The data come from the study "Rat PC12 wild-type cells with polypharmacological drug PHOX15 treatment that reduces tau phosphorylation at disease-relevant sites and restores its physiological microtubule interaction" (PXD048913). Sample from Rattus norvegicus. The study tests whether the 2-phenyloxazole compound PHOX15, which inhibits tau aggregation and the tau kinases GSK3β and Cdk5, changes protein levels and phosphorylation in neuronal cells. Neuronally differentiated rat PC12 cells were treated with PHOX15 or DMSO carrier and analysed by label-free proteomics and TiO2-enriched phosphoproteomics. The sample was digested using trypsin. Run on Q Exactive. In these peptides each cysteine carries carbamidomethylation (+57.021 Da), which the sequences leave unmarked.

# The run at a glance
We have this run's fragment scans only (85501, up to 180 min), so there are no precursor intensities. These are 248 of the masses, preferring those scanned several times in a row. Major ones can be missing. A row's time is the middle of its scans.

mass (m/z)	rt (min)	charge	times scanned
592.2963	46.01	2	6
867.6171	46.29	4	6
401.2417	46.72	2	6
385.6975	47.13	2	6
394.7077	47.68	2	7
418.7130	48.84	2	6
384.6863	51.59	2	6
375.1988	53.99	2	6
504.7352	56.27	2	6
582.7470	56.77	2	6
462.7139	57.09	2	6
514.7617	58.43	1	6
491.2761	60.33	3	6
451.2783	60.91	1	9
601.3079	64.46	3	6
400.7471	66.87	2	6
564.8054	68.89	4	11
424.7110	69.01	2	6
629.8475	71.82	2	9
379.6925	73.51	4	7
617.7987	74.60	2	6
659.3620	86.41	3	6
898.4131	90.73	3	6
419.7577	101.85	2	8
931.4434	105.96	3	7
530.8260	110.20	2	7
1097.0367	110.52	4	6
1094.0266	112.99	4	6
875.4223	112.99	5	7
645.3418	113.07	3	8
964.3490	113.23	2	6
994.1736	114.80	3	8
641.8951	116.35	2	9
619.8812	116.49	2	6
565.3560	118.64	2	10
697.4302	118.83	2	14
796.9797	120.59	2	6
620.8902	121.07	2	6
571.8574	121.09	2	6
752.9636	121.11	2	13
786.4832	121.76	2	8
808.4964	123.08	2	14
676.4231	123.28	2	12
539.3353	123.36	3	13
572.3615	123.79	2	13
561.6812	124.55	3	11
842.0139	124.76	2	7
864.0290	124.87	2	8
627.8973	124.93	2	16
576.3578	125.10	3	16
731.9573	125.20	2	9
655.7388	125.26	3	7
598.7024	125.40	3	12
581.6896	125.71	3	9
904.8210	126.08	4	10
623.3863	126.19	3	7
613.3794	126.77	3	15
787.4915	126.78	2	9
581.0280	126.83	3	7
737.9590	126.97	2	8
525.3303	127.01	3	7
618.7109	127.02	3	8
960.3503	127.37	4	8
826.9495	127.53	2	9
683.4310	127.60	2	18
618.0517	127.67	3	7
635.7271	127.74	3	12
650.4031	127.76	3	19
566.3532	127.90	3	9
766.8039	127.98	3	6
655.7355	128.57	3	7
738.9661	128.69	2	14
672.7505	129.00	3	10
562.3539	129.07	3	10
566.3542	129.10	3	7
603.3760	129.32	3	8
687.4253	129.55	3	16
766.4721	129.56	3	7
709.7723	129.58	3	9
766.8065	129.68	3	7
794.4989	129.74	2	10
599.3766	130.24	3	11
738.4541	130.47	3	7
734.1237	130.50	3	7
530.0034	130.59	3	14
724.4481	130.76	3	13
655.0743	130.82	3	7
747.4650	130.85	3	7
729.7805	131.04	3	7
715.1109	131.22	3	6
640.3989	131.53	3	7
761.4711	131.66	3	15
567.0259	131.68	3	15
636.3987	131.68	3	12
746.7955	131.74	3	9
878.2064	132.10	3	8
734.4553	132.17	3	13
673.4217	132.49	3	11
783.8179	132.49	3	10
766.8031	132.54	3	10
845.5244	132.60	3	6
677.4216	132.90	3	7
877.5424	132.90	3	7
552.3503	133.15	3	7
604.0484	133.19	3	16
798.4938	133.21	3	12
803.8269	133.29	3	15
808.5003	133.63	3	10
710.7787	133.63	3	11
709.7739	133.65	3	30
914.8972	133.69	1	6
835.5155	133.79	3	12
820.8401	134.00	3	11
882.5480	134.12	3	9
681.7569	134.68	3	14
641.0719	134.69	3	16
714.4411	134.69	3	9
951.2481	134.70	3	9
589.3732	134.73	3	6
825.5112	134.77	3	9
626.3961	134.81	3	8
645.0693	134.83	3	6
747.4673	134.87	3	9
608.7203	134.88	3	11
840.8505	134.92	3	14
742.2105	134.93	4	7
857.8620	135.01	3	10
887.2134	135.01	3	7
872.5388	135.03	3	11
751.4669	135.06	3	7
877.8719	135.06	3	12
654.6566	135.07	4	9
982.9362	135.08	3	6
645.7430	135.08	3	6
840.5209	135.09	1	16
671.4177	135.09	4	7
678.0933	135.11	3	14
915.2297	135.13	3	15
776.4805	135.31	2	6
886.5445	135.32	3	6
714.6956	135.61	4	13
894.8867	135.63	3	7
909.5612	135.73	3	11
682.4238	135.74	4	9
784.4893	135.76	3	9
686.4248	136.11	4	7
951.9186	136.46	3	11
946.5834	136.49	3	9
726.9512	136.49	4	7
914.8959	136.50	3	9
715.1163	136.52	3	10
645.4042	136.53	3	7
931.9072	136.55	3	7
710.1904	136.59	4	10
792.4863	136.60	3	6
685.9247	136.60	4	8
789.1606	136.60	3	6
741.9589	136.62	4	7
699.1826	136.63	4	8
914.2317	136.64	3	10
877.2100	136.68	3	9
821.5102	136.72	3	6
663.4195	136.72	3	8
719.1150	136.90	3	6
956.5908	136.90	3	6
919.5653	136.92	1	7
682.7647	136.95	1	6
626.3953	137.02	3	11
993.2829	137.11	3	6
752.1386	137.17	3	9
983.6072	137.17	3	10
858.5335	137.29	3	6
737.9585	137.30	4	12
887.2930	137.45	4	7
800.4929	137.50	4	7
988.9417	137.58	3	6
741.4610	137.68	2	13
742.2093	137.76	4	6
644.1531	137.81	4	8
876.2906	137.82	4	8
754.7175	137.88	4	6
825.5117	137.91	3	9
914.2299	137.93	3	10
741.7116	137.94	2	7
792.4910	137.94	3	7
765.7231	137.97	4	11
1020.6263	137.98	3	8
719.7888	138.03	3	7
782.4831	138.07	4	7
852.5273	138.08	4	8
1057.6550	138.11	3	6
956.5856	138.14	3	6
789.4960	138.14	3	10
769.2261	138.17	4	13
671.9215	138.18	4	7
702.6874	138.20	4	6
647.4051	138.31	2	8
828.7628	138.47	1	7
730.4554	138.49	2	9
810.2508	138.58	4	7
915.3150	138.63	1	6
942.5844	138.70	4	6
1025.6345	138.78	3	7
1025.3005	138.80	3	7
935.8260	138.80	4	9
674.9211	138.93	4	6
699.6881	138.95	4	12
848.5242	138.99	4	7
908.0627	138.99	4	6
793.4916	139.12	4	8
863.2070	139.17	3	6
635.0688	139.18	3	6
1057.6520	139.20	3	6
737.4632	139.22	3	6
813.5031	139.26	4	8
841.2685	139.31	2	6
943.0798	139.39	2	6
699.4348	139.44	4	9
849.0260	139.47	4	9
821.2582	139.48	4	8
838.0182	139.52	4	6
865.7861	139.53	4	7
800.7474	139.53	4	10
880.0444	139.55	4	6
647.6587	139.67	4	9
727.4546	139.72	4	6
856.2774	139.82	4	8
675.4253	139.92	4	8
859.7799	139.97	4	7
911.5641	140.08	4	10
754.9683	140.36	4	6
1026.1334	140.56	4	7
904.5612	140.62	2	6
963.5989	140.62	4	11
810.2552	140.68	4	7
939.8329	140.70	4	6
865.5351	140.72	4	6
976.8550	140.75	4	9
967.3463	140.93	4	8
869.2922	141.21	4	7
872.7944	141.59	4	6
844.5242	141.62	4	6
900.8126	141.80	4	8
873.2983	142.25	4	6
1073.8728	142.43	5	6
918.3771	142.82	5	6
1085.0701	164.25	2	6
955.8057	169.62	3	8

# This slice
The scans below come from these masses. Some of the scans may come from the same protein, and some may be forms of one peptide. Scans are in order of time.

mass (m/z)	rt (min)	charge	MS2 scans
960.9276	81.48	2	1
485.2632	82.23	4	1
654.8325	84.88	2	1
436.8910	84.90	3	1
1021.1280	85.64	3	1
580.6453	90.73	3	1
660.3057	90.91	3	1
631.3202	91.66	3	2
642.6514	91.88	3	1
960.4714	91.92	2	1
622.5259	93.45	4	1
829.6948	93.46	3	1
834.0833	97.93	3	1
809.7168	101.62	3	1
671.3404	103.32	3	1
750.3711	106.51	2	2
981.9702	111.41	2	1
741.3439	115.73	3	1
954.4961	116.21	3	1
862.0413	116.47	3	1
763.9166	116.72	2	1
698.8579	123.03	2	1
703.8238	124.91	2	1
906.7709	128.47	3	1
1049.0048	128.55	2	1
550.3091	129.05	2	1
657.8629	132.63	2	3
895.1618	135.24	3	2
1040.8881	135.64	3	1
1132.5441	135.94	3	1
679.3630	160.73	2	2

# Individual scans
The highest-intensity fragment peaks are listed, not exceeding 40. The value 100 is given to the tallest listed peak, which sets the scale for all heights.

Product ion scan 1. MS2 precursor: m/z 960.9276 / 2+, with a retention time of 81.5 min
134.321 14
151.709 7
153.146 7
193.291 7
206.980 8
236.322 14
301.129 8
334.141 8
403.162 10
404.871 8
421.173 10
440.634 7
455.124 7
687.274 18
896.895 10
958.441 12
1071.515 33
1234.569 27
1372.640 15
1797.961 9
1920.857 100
Matches:
* (ac)-SFGSEHYLCSASSYRK, 0.90
From: Alpha-internexin (Ina, P23565)
Matched peaks:
334.141	b3
403.162	b4-H2O
421.173	b4
687.274	b6
958.441	y8
1071.515	y9
1234.569	y10
1920.857	p

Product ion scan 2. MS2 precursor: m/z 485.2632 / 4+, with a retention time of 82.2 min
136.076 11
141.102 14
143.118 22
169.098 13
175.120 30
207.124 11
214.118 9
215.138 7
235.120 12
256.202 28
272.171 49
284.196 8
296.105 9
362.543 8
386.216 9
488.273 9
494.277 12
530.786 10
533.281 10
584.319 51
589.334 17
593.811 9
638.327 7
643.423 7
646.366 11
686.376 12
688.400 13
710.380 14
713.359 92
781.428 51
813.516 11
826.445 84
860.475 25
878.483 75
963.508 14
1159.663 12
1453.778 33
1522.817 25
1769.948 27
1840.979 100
Matches:
* PAQRPLAGSPHLEYFVR, 0.90
Matched peaks:
136.076	immonium Y
141.102	a2
169.098	b2
175.120	y1
207.124	internal-PH-CO
235.120	internal-PH
488.273	b10++
530.786	y8++
533.281	b5-NH3
584.319	y4
593.811	y10-H2O++
638.327	y11++
646.366	b6-NH3
713.359	y5
826.445	y6
860.475	b9-H2O
878.483	b9
963.508	y7
1769.948	y15
1840.979	y16

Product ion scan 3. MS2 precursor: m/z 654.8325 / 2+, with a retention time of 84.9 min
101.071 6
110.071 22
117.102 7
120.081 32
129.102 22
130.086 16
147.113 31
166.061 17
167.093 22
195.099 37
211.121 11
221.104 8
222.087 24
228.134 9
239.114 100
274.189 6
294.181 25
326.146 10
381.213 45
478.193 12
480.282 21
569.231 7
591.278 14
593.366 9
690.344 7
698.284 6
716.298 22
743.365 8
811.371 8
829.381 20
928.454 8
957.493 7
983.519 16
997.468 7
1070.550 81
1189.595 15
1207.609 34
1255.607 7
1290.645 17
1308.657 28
Matches:
* THSDQFLVSFK, 0.99
From: ATP synthase F(1) complex subunit gamma, mitochondrial (Atp5f1c, P35435)
Matched peaks:
101.071	immonium Q
110.071	immonium H
120.081	immonium F
129.102	y1-H2O
130.086	y1-NH3
147.113	y1
211.121	a2
221.104	b2-H2O
239.114	b2
294.181	y2
326.146	b3
381.213	y3
478.193	internal-SDQF
480.282	y4
569.231	b5
593.366	y5
698.284	b6-H2O
716.298	b6
811.371	b7-H2O
829.381	b7
928.454	b8
983.519	y8
997.468	b9-H2O
1070.550	y9
1189.595	y10-H2O
1207.609	y10
1308.657	p

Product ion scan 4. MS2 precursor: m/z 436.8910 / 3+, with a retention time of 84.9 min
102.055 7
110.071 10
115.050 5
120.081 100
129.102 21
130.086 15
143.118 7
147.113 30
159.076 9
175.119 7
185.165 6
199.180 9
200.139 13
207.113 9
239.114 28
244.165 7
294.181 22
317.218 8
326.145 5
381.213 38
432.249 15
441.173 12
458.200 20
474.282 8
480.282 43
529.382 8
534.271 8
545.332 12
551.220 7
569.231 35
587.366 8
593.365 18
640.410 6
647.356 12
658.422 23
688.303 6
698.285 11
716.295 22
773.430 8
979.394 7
The same neutral mass as scan 3, at another charge and at about the same time. Recurring here: scan 3's b3, b5, b6, y1, y2, y3, y4 and y5.
Matches:
* THSDQFLVSFK, 0.99
From: ATP synthase F(1) complex subunit gamma, mitochondrial (Atp5f1c, P35435)
Matched peaks:
110.071	immonium H
120.081	immonium F
129.102	y1-H2O
130.086	y1-NH3
147.113	y1
239.114	b2
294.181	y2
326.145	b3
381.213	y3
441.173	b4
480.282	y4
551.220	b5-H2O
569.231	b5
593.365	y5
688.303	a6
698.285	b6-H2O
716.295	b6

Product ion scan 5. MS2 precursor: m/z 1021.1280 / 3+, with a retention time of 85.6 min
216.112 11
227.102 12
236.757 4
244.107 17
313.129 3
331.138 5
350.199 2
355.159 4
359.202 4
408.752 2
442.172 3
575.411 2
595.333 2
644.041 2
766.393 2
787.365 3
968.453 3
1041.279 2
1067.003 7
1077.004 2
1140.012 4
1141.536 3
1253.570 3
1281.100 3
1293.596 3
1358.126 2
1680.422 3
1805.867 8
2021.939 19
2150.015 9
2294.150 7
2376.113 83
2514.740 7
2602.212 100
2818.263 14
Matches:
* GWSEPEPEQSEEFGGGTVTQTESPRPSR, 0.90
From: LIM domain and actin-binding protein 1 (Lima1, F1LR10)
Matched peaks:
216.112	a2
227.102	internal-EP
244.107	b2
313.129	b3-H2O
331.138	b3
350.199	y6++
355.159	internal-PEQ
359.202	y3
442.172	b4-H2O
595.333	y5-NH3
1067.003	y20-NH3++
1140.012	y21++
1805.867	y17
2021.939	y19
2150.015	y20
2376.113	y22
2602.212	y24
2818.263	y26

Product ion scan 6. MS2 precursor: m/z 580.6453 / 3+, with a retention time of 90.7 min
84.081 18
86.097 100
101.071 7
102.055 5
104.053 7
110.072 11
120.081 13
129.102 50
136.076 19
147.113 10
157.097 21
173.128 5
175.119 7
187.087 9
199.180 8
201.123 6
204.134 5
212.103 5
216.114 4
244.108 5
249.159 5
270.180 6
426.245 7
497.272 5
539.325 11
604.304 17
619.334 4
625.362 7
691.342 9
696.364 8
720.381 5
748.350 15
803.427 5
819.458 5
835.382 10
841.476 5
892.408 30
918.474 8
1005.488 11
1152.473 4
Matches: unassigned

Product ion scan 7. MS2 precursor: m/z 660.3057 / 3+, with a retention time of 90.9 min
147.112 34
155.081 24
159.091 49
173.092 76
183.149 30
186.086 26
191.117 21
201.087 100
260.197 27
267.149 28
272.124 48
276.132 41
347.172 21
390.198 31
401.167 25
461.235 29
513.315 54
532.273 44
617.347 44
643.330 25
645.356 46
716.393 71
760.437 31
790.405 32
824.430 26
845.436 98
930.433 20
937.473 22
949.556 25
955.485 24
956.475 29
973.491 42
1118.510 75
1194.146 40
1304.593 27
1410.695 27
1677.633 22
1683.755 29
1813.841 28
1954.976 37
Matches:
* AEAFANAWSTMGHETVEK, 0.90
From: COMM domain containing 10 (Commd10, Q68FS9)
Matched peaks:
147.112	y1
159.091	immonium W
173.092	a2
201.087	b2
272.124	b3
930.433	y8
1118.510	y10
1304.593	y11
Another precursor seems to contribute: EAFQEALAAAGDK [z=2] - y4 390.198, y5 461.235, y6 532.273, y7 645.356, y8 716.393, y9 845.436, y10 973.491

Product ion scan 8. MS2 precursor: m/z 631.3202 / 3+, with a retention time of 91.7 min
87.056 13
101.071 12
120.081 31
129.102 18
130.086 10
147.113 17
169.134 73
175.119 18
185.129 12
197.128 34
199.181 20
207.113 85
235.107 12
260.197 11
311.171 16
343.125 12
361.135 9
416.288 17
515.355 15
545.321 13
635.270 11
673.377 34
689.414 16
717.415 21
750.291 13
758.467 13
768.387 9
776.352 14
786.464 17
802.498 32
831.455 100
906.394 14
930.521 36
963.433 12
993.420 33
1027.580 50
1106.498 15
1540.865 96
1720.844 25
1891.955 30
Matches:
* RLFQQILSGVDYCHR, 0.90
From: 5'-AMP-activated protein kinase catalytic subunit alpha-1 (Prkaa1, P54645)
Matched peaks:
101.071	immonium Q
120.081	immonium F
175.119	y1
545.321	b4
635.270	y4
673.377	b5
750.291	y5
758.467	a6
786.464	b6
906.394	y7
993.420	y8
1106.498	y9
1891.955	p
Another precursor seems to contribute: SFPVNSDVGVLK [z=2] - y1 147.113, b2 235.107, y2 260.197, y4 416.288, y5 515.355, y7 717.415, y8 831.455, y9 930.521, y10 1027.580

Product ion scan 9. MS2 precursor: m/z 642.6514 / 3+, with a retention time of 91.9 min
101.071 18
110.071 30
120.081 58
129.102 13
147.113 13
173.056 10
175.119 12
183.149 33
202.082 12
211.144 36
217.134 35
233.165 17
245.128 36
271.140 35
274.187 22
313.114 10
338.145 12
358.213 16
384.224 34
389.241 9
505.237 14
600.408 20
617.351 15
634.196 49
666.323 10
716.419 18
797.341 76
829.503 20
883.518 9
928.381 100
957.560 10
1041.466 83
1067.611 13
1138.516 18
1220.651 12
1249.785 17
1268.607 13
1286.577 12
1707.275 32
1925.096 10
Matches:
* IFPYHSISESVNYDVR, 0.90
From: Nuclear pore complex protein Nup133 (Nup133, D3Z8B2)
Matched peaks:
110.071	immonium H
120.081	immonium F
175.119	y1
233.165	a2
274.187	y2
358.213	b3
666.323	y5
1268.607	y11
Another precursor seems to contribute: FPLMYEENSR [z=2] - b2 245.128, y4 505.237, y6 797.341, y7 928.381, y8 1041.466, y9 1138.516

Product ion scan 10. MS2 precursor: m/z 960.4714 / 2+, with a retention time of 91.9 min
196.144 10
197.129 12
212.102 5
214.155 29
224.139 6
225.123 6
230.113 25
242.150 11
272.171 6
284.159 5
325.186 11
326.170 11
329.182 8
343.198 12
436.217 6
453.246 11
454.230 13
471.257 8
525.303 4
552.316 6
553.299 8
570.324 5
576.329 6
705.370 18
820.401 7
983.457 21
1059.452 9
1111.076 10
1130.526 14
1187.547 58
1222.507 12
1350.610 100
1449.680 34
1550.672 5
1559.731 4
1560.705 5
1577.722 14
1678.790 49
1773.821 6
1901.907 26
Matches:
* QITQVYGFYDECLRK, 0.99
From: Serine/threonine-protein phosphatase 2A catalytic subunit alpha isoform (Ppp2ca, P63331) (or a close relative)
Matched peaks:
212.102	internal-TQ-H2O
214.155	a2
224.139	b2-H2O
225.123	b2-NH3
230.113	internal-TQ
242.150	b2
325.186	b3-H2O
326.170	b3-NH3
329.182	internal-TQV
343.198	b3
453.246	b4-H2O
454.230	b4-NH3
471.257	b4
552.316	b5-H2O
553.299	b5-NH3
570.324	b5
576.329	y4
705.370	y5
820.401	y6
983.457	y7
1130.526	y8
1187.547	y9
1350.610	y10
1449.680	y11
1559.731	y12-H2O
1560.705	y12-NH3
1577.722	y12
1678.790	y13
1773.821	b14

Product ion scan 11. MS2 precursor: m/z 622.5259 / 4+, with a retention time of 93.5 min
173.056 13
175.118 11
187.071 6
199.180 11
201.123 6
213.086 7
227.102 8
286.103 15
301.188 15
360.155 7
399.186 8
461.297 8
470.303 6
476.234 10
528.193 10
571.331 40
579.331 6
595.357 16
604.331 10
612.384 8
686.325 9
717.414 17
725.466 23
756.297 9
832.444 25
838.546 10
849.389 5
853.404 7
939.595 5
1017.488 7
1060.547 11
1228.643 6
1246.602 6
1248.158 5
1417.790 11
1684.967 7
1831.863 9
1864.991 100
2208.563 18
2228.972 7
Matches:
* DGSGDSHPDFPEDADIDLKDVDK, 0.90
From: Peptidyl-prolyl cis-trans isomerase D (Ppid, Q6DGG0)
Matched peaks:
173.056	b2
476.234	y4
604.331	y5
717.414	y6
832.444	y7
1060.547	y9
1246.602	y11
1831.863	y16

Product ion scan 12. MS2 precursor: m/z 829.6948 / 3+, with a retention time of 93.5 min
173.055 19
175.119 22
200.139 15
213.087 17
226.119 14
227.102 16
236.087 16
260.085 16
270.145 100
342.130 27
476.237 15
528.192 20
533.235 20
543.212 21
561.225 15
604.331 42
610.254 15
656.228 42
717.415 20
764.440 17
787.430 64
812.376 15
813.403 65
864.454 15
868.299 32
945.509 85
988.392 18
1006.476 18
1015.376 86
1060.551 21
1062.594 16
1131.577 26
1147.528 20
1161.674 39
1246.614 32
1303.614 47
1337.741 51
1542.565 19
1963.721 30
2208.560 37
Same neutral mass as scan 11, at another charge and at about the same time. The peaks in common include scan 11's b2, y4, y5, y6, y9 and y11.
Matches:
* DGSGDSHPDFPEDADIDLKDVDK, 0.99
From: Peptidyl-prolyl cis-trans isomerase D (Ppid, Q6DGG0)
Matched peaks:
173.055	b2
260.085	b3
342.130	internal-PED
476.237	y4
528.192	internal-PEDAD
604.331	y5
656.228	b7
717.415	y6
868.299	b9
945.509	y8
1015.376	b10
1060.551	y9
1131.577	y10
1246.614	y11
1542.565	b15

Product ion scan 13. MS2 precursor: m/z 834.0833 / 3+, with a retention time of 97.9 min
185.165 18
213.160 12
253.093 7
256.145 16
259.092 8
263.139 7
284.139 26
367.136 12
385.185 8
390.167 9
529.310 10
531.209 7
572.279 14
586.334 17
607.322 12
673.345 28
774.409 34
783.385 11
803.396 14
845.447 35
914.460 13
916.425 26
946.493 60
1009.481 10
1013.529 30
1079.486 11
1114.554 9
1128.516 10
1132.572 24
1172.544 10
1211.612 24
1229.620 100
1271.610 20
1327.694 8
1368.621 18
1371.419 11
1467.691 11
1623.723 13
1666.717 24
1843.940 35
Matches:
* EEPLGKEPEYVPWTATSGPSGIR, 0.99
From: Nuclear pore complex protein Nup133 (Nup133, D3Z8B2)
Matched peaks:
256.145	internal-PW-CO
259.092	b2
263.139	internal-YV
284.139	internal-PW
385.185	internal-PWT
390.167	internal-PEY
529.310	y5
586.334	y6
774.409	y8
783.385	b7
845.447	y9
946.493	y10
1009.481	b9
1114.554	y11-H2O
1132.572	y11
1172.544	b10
1211.612	y12-H2O
1229.620	y12
1271.610	b11

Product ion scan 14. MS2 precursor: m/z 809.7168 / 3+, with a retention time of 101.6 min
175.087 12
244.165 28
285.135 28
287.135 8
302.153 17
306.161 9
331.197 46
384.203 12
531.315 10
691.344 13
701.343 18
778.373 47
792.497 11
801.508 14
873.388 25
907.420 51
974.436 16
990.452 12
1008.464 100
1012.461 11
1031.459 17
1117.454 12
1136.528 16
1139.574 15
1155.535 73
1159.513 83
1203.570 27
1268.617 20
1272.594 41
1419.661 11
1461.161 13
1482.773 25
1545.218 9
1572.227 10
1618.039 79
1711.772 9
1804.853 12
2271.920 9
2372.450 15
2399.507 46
Matches:
* FHVGPYGDTGQLFTESCSISPK, 0.99
From: Testis expressed 264 (Tex264, A6I2V0)
Matched peaks:
244.165	y2
285.135	b2
287.135	internal-TGQ
331.197	y3
384.203	b3
531.315	y5
691.344	y6
701.343	b6
778.373	y7
873.388	b8
907.420	y8
974.436	b9
990.452	y9-H2O
1008.464	y9
1031.459	b10
1155.535	y10
1159.513	b11
1268.617	y11
1272.594	b12
1419.661	b13

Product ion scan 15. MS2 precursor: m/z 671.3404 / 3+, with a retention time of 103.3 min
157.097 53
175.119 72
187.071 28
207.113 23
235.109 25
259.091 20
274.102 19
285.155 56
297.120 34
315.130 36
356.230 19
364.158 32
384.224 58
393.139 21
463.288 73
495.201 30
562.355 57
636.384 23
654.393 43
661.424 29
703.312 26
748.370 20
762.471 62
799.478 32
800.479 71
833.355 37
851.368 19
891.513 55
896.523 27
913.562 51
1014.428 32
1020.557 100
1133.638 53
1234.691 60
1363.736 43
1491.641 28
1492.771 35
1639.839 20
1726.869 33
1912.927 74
Matches:
* VGESFEETLEETVVSTKK, 0.99
From: Alpha-internexin (Ina, P23565)
Matched peaks:
157.097	b2
187.071	internal-GE
207.113	internal-SF-CO
235.109	internal-SF
259.091	internal-EE
274.102	internal-GES
463.288	y4
562.355	y5
661.424	y6
762.471	y7
891.513	y8
1020.557	y9
1133.638	y10
1234.691	y11
1363.736	y12
1492.771	y13
1639.839	y14
1726.869	y15
1912.927	y17

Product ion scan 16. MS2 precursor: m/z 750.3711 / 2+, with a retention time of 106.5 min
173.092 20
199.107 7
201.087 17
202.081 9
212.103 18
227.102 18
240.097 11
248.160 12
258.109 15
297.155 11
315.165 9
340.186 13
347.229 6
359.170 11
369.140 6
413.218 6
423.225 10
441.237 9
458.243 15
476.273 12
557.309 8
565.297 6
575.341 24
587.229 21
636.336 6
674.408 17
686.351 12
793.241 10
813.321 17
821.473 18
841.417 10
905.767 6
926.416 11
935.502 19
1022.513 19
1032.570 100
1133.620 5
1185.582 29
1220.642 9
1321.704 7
Matches:
* NSIYSGLEAFGDVK, 0.90
From: Hydroxymethylglutaryl-CoA synthase, cytoplasmic (Hmgcs1, P17425)
Matched peaks:
202.081	b2
297.155	b3-H2O
315.165	b3
565.297	y5
636.336	y6
1022.513	y10
1185.582	y11
Another precursor seems to contribute: AEEQEPELTSTPNFVVEVTK [z=3] - b2 201.087, y2 248.160, y3 347.229, y4 476.273, y5 575.341, b5 587.229, y6 674.408, b7 813.321, y7 821.473, y9 1032.570, y10 1133.620, y11 1220.642, y12 1321.704

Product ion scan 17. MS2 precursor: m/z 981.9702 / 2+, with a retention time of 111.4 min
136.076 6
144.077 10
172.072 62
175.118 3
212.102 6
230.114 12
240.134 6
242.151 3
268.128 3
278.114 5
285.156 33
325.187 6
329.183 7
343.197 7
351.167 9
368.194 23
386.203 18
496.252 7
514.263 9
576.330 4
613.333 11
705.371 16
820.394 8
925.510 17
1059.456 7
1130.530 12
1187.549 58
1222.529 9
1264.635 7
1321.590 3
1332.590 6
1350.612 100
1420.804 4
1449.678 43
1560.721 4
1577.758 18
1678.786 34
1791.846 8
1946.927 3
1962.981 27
Relative to scan 10, the neutral mass is about 43.00 Da heavier. The peaks in common include that scan's y4, y5, y6, y8, y9, y10, y11 and y13. Shifted by that mass: that scan's b2 to 285.156, b3 to 386.203, b4 to 514.263, b5 to 613.333.
Matches:
* (carb)-QITQVYGFYDECLRK, 0.90
From: Serine/threonine-protein phosphatase 2A catalytic subunit alpha isoform (Ppp2ca, P63331) (or a close relative)
Matched peaks:
136.076	immonium Y
144.077	a1
172.072	b1
212.102	internal-TQ-H2O
230.114	internal-TQ
268.128	b2-NH3
285.156	b2
325.187	internal-ITQ-H2O
329.183	internal-TQV
343.197	internal-ITQ
368.194	b3-H2O
386.203	b3
496.252	b4-H2O
514.263	b4
576.330	y4
613.333	b5
705.371	y5
820.394	y6
1130.530	y8
1187.549	y9
1332.590	y10-H2O
1350.612	y10
1449.678	y11
1560.721	y12-NH3
1577.758	y12
1678.786	y13

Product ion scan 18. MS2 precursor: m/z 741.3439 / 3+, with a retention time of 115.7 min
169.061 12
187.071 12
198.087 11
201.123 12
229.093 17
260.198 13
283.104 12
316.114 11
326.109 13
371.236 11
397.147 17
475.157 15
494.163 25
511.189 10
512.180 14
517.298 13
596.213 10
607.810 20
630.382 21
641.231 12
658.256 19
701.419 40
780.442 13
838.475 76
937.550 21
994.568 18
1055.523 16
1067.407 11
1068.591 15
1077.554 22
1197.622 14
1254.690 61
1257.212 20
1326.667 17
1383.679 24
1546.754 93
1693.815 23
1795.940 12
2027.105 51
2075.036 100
Matches:
* EGGGNNFYGEEMVHALEQLK, 0.99
From: Glutathione synthetase (Gss, P46413)
Matched peaks:
169.061	b2-H2O
187.071	b2
229.093	internal-NN
260.198	y2
283.104	b4-H2O
316.114	internal-GEE
397.147	b5-H2O
511.189	b6-H2O
512.180	b6-NH3
517.298	y4
630.382	y5
658.256	b7-H2O
701.419	y6
838.475	y7
937.550	y8
1068.591	y9
1197.622	y10
1326.667	y11
1383.679	y12
1546.754	y13
1693.815	y14

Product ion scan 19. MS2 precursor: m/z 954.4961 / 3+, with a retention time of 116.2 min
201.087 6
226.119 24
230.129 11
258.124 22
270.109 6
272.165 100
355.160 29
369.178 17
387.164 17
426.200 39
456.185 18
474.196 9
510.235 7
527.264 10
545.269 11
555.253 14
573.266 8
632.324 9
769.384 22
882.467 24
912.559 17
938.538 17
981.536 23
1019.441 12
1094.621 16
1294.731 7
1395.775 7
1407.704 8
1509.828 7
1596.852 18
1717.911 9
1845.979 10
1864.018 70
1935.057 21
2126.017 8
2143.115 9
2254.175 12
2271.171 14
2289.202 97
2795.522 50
Matches:
* WAESVPQEAPGLSNTSLIVLHQLEDK, 0.99
From: Nuclear pore complex protein Nup133 (Nup133, D3Z8B2)
Matched peaks:
201.087	internal-AE
226.119	internal-PQ
230.129	a2
258.124	b2
355.160	internal-PQE
387.164	b3
426.200	internal-PQEA
456.185	b4-H2O
474.196	b4
545.269	a5
555.253	b5-H2O
573.266	b5
632.324	y5
769.384	y6
882.467	y7
981.536	y8
1094.621	y9
1294.731	y11
1395.775	y12
1509.828	y13
1596.852	y14
1864.018	y17
1935.057	y18
2271.171	y21-H2O
2289.202	y21

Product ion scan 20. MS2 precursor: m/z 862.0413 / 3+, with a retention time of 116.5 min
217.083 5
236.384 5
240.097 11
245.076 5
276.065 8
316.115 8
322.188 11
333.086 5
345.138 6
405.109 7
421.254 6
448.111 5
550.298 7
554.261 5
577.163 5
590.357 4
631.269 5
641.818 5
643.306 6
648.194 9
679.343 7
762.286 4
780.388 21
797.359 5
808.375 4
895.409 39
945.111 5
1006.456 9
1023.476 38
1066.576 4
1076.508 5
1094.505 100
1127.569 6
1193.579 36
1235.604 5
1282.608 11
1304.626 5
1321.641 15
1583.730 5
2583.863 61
Matches:
* GDCDEALSASEQQVAQDTEEVFR, 0.99
From: BCL2-antagonist/killer 1, isoform CRA_a (Bak1, A6JJK5)
Matched peaks:
217.083	internal-SE
245.076	internal-DE
276.065	internal-DC
316.115	internal-DEA
322.188	y2
333.086	b3
345.138	internal-SEQ
405.109	internal-CDE
421.254	y3
448.111	b4
550.298	y4
577.163	b5
648.194	b6
679.343	y5
780.388	y6
895.409	y7
1006.456	y8-NH3
1023.476	y8
1076.508	y9-H2O
1094.505	y9
1193.579	y10
1304.626	y11-NH3
1321.641	y11

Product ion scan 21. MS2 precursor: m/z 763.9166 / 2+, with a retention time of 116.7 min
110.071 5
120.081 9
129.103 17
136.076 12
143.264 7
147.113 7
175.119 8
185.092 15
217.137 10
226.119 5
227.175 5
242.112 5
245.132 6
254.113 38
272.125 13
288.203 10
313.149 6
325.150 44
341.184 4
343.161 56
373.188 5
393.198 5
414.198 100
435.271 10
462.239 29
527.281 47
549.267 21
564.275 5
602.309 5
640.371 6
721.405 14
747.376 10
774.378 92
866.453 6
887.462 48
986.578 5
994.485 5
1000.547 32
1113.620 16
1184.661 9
Matches:
* (ac)-AASAALILPQSPSMK, 0.99
From: COMM domain containing 10 (Commd10, Q68FS9)
Matched peaks:
129.103	y1-H2O
147.113	y1
185.092	b2
226.119	internal-PQ
227.175	internal-LI
254.113	b3-H2O
272.125	b3
313.149	internal-PQS
325.150	b4-H2O
343.161	b4
414.198	b5
462.239	y4
527.281	b6
549.267	y5
640.371	b7
774.378	y7
887.462	y8
1000.547	y9
1113.620	y10
1184.661	y11

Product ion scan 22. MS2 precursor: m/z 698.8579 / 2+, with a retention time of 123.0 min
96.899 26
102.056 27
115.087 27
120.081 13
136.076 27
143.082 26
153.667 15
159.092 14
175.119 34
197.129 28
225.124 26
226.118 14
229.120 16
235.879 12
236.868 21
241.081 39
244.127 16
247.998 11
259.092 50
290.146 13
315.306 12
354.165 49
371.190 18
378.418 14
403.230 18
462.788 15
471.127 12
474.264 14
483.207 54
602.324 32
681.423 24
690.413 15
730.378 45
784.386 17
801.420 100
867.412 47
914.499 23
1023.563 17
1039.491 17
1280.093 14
Matches:
* (pyro)-QLEELAQQAIDR, 0.99
From: Glutathione synthetase (Gss, P46413)
Matched peaks:
102.056	immonium E
175.119	y1
197.129	a2
225.124	b2
229.120	internal-ID
241.081	internal-EE-H2O
259.092	internal-EE
290.146	y2
354.165	b3
403.230	y3
474.264	y4
483.207	b4
602.324	y5
730.378	y6
784.386	y7-NH3
801.420	y7
914.499	y8

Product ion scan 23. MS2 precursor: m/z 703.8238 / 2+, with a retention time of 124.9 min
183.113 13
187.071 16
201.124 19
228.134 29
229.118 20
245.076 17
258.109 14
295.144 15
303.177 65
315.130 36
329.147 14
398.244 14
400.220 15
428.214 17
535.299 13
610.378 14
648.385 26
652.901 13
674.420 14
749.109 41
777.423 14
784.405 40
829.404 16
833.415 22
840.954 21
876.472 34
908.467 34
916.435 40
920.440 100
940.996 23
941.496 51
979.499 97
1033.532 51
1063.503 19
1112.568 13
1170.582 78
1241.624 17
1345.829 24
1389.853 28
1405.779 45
Matches:
* EDVFSCFSFLR, 0.90
From: Dihydroxyacetone phosphate acyltransferase (Gnpat, Q9ES71)
Matched peaks:
245.076	b2
829.404	y6
916.435	y7
1063.503	y8
Another precursor seems to contribute: GAVEALAAALAHISGATSVDQR [z=3] - b3 228.134, y2 303.177, b5 428.214, y8 833.415, y9 920.440, y10 1033.532, y11 1170.582, y12 1241.624

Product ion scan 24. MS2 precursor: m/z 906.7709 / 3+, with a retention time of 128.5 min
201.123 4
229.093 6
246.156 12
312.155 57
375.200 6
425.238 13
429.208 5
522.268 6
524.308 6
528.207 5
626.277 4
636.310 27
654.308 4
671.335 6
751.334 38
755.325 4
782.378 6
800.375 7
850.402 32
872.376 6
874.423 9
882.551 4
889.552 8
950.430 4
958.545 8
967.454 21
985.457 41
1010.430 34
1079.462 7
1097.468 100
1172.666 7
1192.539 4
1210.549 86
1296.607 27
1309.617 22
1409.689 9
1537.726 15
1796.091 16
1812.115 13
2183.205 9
Matches:
* ISNGGLEEGQPVDLVLSCVDNFEAR, 0.50
* LSNGGLEEGQPVDLVLSCVDNFEAR, 0.50
From: Ubiquitin-like modifier-activating enzyme 5 (Uba5, Q5M7A4)
Matched peaks under the best match:
201.123	b2
229.093	internal-NGG
246.156	y2
312.155	internal-PVD
375.200	y3
425.238	internal-PVDL
429.208	b5
522.268	y4
524.308	internal-PVDLV
636.310	y5
654.308	b7-NH3
671.335	b7
751.334	y6
800.375	b8
850.402	y7
967.454	b10-H2O
985.457	b10
1010.430	y8
1079.462	y9-H2O
1097.468	y9
1192.539	y10-H2O
1210.549	y10
1296.607	b13
1309.617	y11
1409.689	b14
1537.726	y13

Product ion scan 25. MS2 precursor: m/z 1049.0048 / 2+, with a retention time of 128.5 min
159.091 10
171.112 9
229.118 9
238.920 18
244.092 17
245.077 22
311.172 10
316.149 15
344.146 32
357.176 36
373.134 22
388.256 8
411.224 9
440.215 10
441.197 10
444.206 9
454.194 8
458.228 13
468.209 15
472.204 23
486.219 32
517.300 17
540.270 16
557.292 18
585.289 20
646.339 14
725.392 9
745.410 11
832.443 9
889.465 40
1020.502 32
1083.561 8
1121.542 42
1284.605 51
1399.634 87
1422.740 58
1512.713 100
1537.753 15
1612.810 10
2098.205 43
Matches:
* LGADEVIDYTMGSVEEQLK, 0.99
From: Reticulon 4 interacting protein 1 (Rtn4ip1, A0ABK0LH61)
Matched peaks:
171.112	b2
229.118	internal-EV
244.092	internal-GAD
245.077	internal-DE
316.149	internal-SVE
344.146	internal-DEV
357.176	b4
373.134	internal-GADE
388.256	y3
468.209	b5-H2O
486.219	b5
517.300	y4
557.292	a6
585.289	b6
646.339	y5
745.410	y6
832.443	y7
889.465	y8
1020.502	y9
1121.542	y10
1284.605	y11
1399.634	y12
1512.713	y13

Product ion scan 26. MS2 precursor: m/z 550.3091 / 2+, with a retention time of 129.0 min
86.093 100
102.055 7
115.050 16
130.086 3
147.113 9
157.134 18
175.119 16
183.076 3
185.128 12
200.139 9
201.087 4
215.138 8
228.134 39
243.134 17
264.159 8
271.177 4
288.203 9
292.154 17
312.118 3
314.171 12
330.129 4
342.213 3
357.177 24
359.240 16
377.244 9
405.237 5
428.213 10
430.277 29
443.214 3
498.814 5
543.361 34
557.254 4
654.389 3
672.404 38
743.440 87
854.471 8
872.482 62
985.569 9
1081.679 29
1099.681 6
Matches:
* (carb)-ALEAELAALR, 0.90
From: Alpha-internexin (Ina, P23565)
Matched peaks:
102.055	immonium E
115.050	b1
157.134	internal-LA-CO
175.119	y1
183.076	internal-EA-H2O
185.128	internal-LA
200.139	a2
201.087	internal-EA
215.138	internal-LE-CO
228.134	b2
243.134	internal-LE
271.177	y2-NH3
288.203	y2
312.118	internal-EAE-H2O
314.171	internal-LEA
330.129	internal-EAE
342.213	y3-NH3
357.177	b3
359.240	y3
428.213	b4
430.277	y4
443.214	internal-LEAE
543.361	y5
557.254	b5
654.389	y6-H2O
672.404	y6
743.440	y7
854.471	y8-H2O
872.482	y8
985.569	y9

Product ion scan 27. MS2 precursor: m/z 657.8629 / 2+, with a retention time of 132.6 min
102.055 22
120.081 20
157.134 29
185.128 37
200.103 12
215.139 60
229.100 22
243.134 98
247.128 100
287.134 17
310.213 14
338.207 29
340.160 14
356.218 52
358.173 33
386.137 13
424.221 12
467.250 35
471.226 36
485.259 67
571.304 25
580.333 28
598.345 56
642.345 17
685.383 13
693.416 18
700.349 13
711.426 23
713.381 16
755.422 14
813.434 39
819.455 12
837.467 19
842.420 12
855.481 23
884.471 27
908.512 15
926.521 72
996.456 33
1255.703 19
Matches:
* ELIEIISGAAALD, 0.99
From: ATP synthase F(1) complex subunit gamma, mitochondrial (Atp5f1c, P35435)
Matched peaks:
102.055	a1
157.134	internal-AL-CO
185.128	internal-AL
200.103	internal-GAA
215.139	a2
243.134	b2
247.128	y2
287.134	internal-SGAA
338.207	b3-H2O
356.218	b3
467.250	b4-H2O
485.259	b4
580.333	b5-H2O
598.345	b5
693.416	b6-H2O
711.426	b6
837.467	b8-H2O
855.481	b8
908.512	b9-H2O
926.521	b9

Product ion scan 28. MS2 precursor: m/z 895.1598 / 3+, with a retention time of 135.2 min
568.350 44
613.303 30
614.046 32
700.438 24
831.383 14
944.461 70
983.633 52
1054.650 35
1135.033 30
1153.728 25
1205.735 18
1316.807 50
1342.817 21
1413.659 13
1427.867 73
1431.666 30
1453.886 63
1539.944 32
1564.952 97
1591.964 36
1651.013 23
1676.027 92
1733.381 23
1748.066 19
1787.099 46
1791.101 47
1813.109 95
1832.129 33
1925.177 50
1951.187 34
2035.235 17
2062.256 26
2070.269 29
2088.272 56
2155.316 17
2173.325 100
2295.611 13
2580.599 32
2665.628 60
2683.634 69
Matches:
* REGVCAASLPTTMGVVAGILVQNVLK, 0.90
From: Ubiquitin-like modifier-activating enzyme 5 (Uba5, Q5M7A4)
Matched peaks:
613.303	b12-H2O++
700.438	y6
831.383	b8
944.461	b9
983.633	y9
1054.650	y10
1153.728	y11
1413.659	b14-H2O
1431.666	b14

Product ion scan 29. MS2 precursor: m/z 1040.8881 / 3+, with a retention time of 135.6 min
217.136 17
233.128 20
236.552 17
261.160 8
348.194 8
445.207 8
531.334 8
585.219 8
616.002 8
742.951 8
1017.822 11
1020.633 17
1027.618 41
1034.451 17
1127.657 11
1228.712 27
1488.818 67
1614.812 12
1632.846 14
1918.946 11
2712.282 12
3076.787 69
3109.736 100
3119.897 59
Matches:
* IFSFPAPSHVVTTTFPYTTPISIWLAAR, 0.60
* anything else, 0.40
From: Testis expressed 264 (Tex264, A6I2V0), if the peptide is right
Matched peaks:
261.160	b2
348.194	b3
1127.657	y10
1228.712	y11
1488.818	y13
1614.812	b15-H2O
1632.846	b15

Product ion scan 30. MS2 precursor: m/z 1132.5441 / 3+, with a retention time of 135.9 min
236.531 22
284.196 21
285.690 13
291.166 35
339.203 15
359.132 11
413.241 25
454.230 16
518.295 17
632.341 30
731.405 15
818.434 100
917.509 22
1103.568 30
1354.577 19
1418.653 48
Matches:
* GLLEPQIDDPDSNLEEVIDEADAVSVNNLGSK, 0.90
From: Endonuclease domain containing 1 (Endod1, D3ZIP8)
Matched peaks:
284.196	b3
291.166	y3
339.203	internal-PQI
413.241	b4
454.230	internal-PQID
518.295	y5
632.341	y6
731.405	y7
818.434	y8
917.509	y9
1103.568	y11
1418.653	y14

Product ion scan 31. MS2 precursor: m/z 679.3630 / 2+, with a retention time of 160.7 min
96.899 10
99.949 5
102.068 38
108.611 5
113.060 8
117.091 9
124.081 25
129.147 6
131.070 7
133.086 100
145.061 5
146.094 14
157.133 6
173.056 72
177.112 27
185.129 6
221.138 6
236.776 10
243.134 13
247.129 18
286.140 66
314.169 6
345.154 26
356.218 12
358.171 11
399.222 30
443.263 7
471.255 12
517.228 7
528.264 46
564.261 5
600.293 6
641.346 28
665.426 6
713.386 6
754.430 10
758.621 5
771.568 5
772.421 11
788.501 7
Compared with scan 27, the neutral mass is about 43.00 Da heavier. Shared peaks include that scan's y2. Moved by the same mass: scan 27's b2 to 286.140, b3 to 399.222, b4 to 528.264, b5 to 641.346, b6 to 754.430.
Matches:
* (carb)-ELIEIISGAAALD, 0.90
From: ATP synthase F(1) complex subunit gamma, mitochondrial (Atp5f1c, P35435)
Matched peaks:
145.061	a1
173.056	b1
247.129	y2
286.140	b2
356.218	internal-LIE
399.222	b3
528.264	b4
641.346	b5
754.430	b6

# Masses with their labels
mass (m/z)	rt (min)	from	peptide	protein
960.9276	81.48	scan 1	(ac)-SFGSEHYLCSASSYRK	Ina
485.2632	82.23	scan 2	PAQRPLAGSPHLEYFVR	-
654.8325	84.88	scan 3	THSDQFLVSFK	Atp5f1c
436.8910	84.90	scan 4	THSDQFLVSFK	Atp5f1c
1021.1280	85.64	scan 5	GWSEPEPEQSEEFGGGTVTQTESPRPSR	Lima1
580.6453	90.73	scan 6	unknown	-
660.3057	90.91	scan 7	AEAFANAWSTMGHETVEK	Commd10
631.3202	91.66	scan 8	RLFQQILSGVDYCHR	Prkaa1
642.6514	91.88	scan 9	IFPYHSISESVNYDVR	Nup133
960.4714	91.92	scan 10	QITQVYGFYDECLRK	Ppp2ca (or a close relative)
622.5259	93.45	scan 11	DGSGDSHPDFPEDADIDLKDVDK	Ppid
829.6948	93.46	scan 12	DGSGDSHPDFPEDADIDLKDVDK	Ppid
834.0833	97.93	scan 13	EEPLGKEPEYVPWTATSGPSGIR	Nup133
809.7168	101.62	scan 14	FHVGPYGDTGQLFTESCSISPK	Tex264
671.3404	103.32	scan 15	VGESFEETLEETVVSTKK	Ina
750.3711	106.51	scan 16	NSIYSGLEAFGDVK	Hmgcs1
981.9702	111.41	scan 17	(carb)-QITQVYGFYDECLRK	Ppp2ca (or a close relative)
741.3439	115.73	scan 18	EGGGNNFYGEEMVHALEQLK	Gss
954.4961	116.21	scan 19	WAESVPQEAPGLSNTSLIVLHQLEDK	Nup133
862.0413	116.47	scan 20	GDCDEALSASEQQVAQDTEEVFR	Bak1
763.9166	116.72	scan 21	(ac)-AASAALILPQSPSMK	Commd10
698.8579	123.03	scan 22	(pyro)-QLEELAQQAIDR	Gss
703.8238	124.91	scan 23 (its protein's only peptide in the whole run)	EDVFSCFSFLR	Gnpat (rests on one peptide)
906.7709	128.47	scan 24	ISNGGLEEGQPVDLVLSCVDNFEAR (I or L uncertain)	Uba5
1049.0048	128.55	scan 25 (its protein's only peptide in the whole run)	LGADEVIDYTMGSVEEQLK	Rtn4ip1 (rests on one peptide)
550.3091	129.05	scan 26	(carb)-ALEAELAALR	Ina
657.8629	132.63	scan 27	ELIEIISGAAALD	Atp5f1c
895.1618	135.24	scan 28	REGVCAASLPTTMGVVAGILVQNVLK	Uba5
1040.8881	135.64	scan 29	IFSFPAPSHVVTTTFPYTTPISIWLAAR (uncertain)	Tex264, if the peptide is right
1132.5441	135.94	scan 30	GLLEPQIDDPDSNLEEVIDEADAVSVNNLGSK	Endod1
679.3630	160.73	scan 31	(carb)-ELIEIISGAAALD	Atp5f1c

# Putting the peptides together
- Scans 1, 15 and 26: 3 peptides of Alpha-internexin (Ina, P23565). These scans cover residues 2-17, 121-130 and 471-488 of its 505 residues.
- Scans 3, 4, 27 and 31: 2 peptides of ATP synthase F(1) complex subunit gamma, mitochondrial (Atp5f1c, P35435). These scans cover residues 119-129 and 261-273 of its 273 residues.
- Scans 7 and 21: 2 peptides of COMM domain containing 10 (Commd10, Q68FS9). These scans cover residues 2-16 and 106-123 of its 243 residues.
- Scans 9, 13 and 19: 3 peptides of Nuclear pore complex protein Nup133 (Nup133, D3Z8B2). These scans cover residues 66-81, 577-602 and 751-773 of its 1154 residues.
- Scans 18 and 22: 2 peptides of Glutathione synthetase (Gss, P46413). These scans cover residues 14-25 and 368-387 of its 474 residues.
- Scans 24 and 28: 2 peptides of Ubiquitin-like modifier-activating enzyme 5 (Uba5, Q5M7A4). These scans cover residues 162-186 and 244-269 of its 403 residues.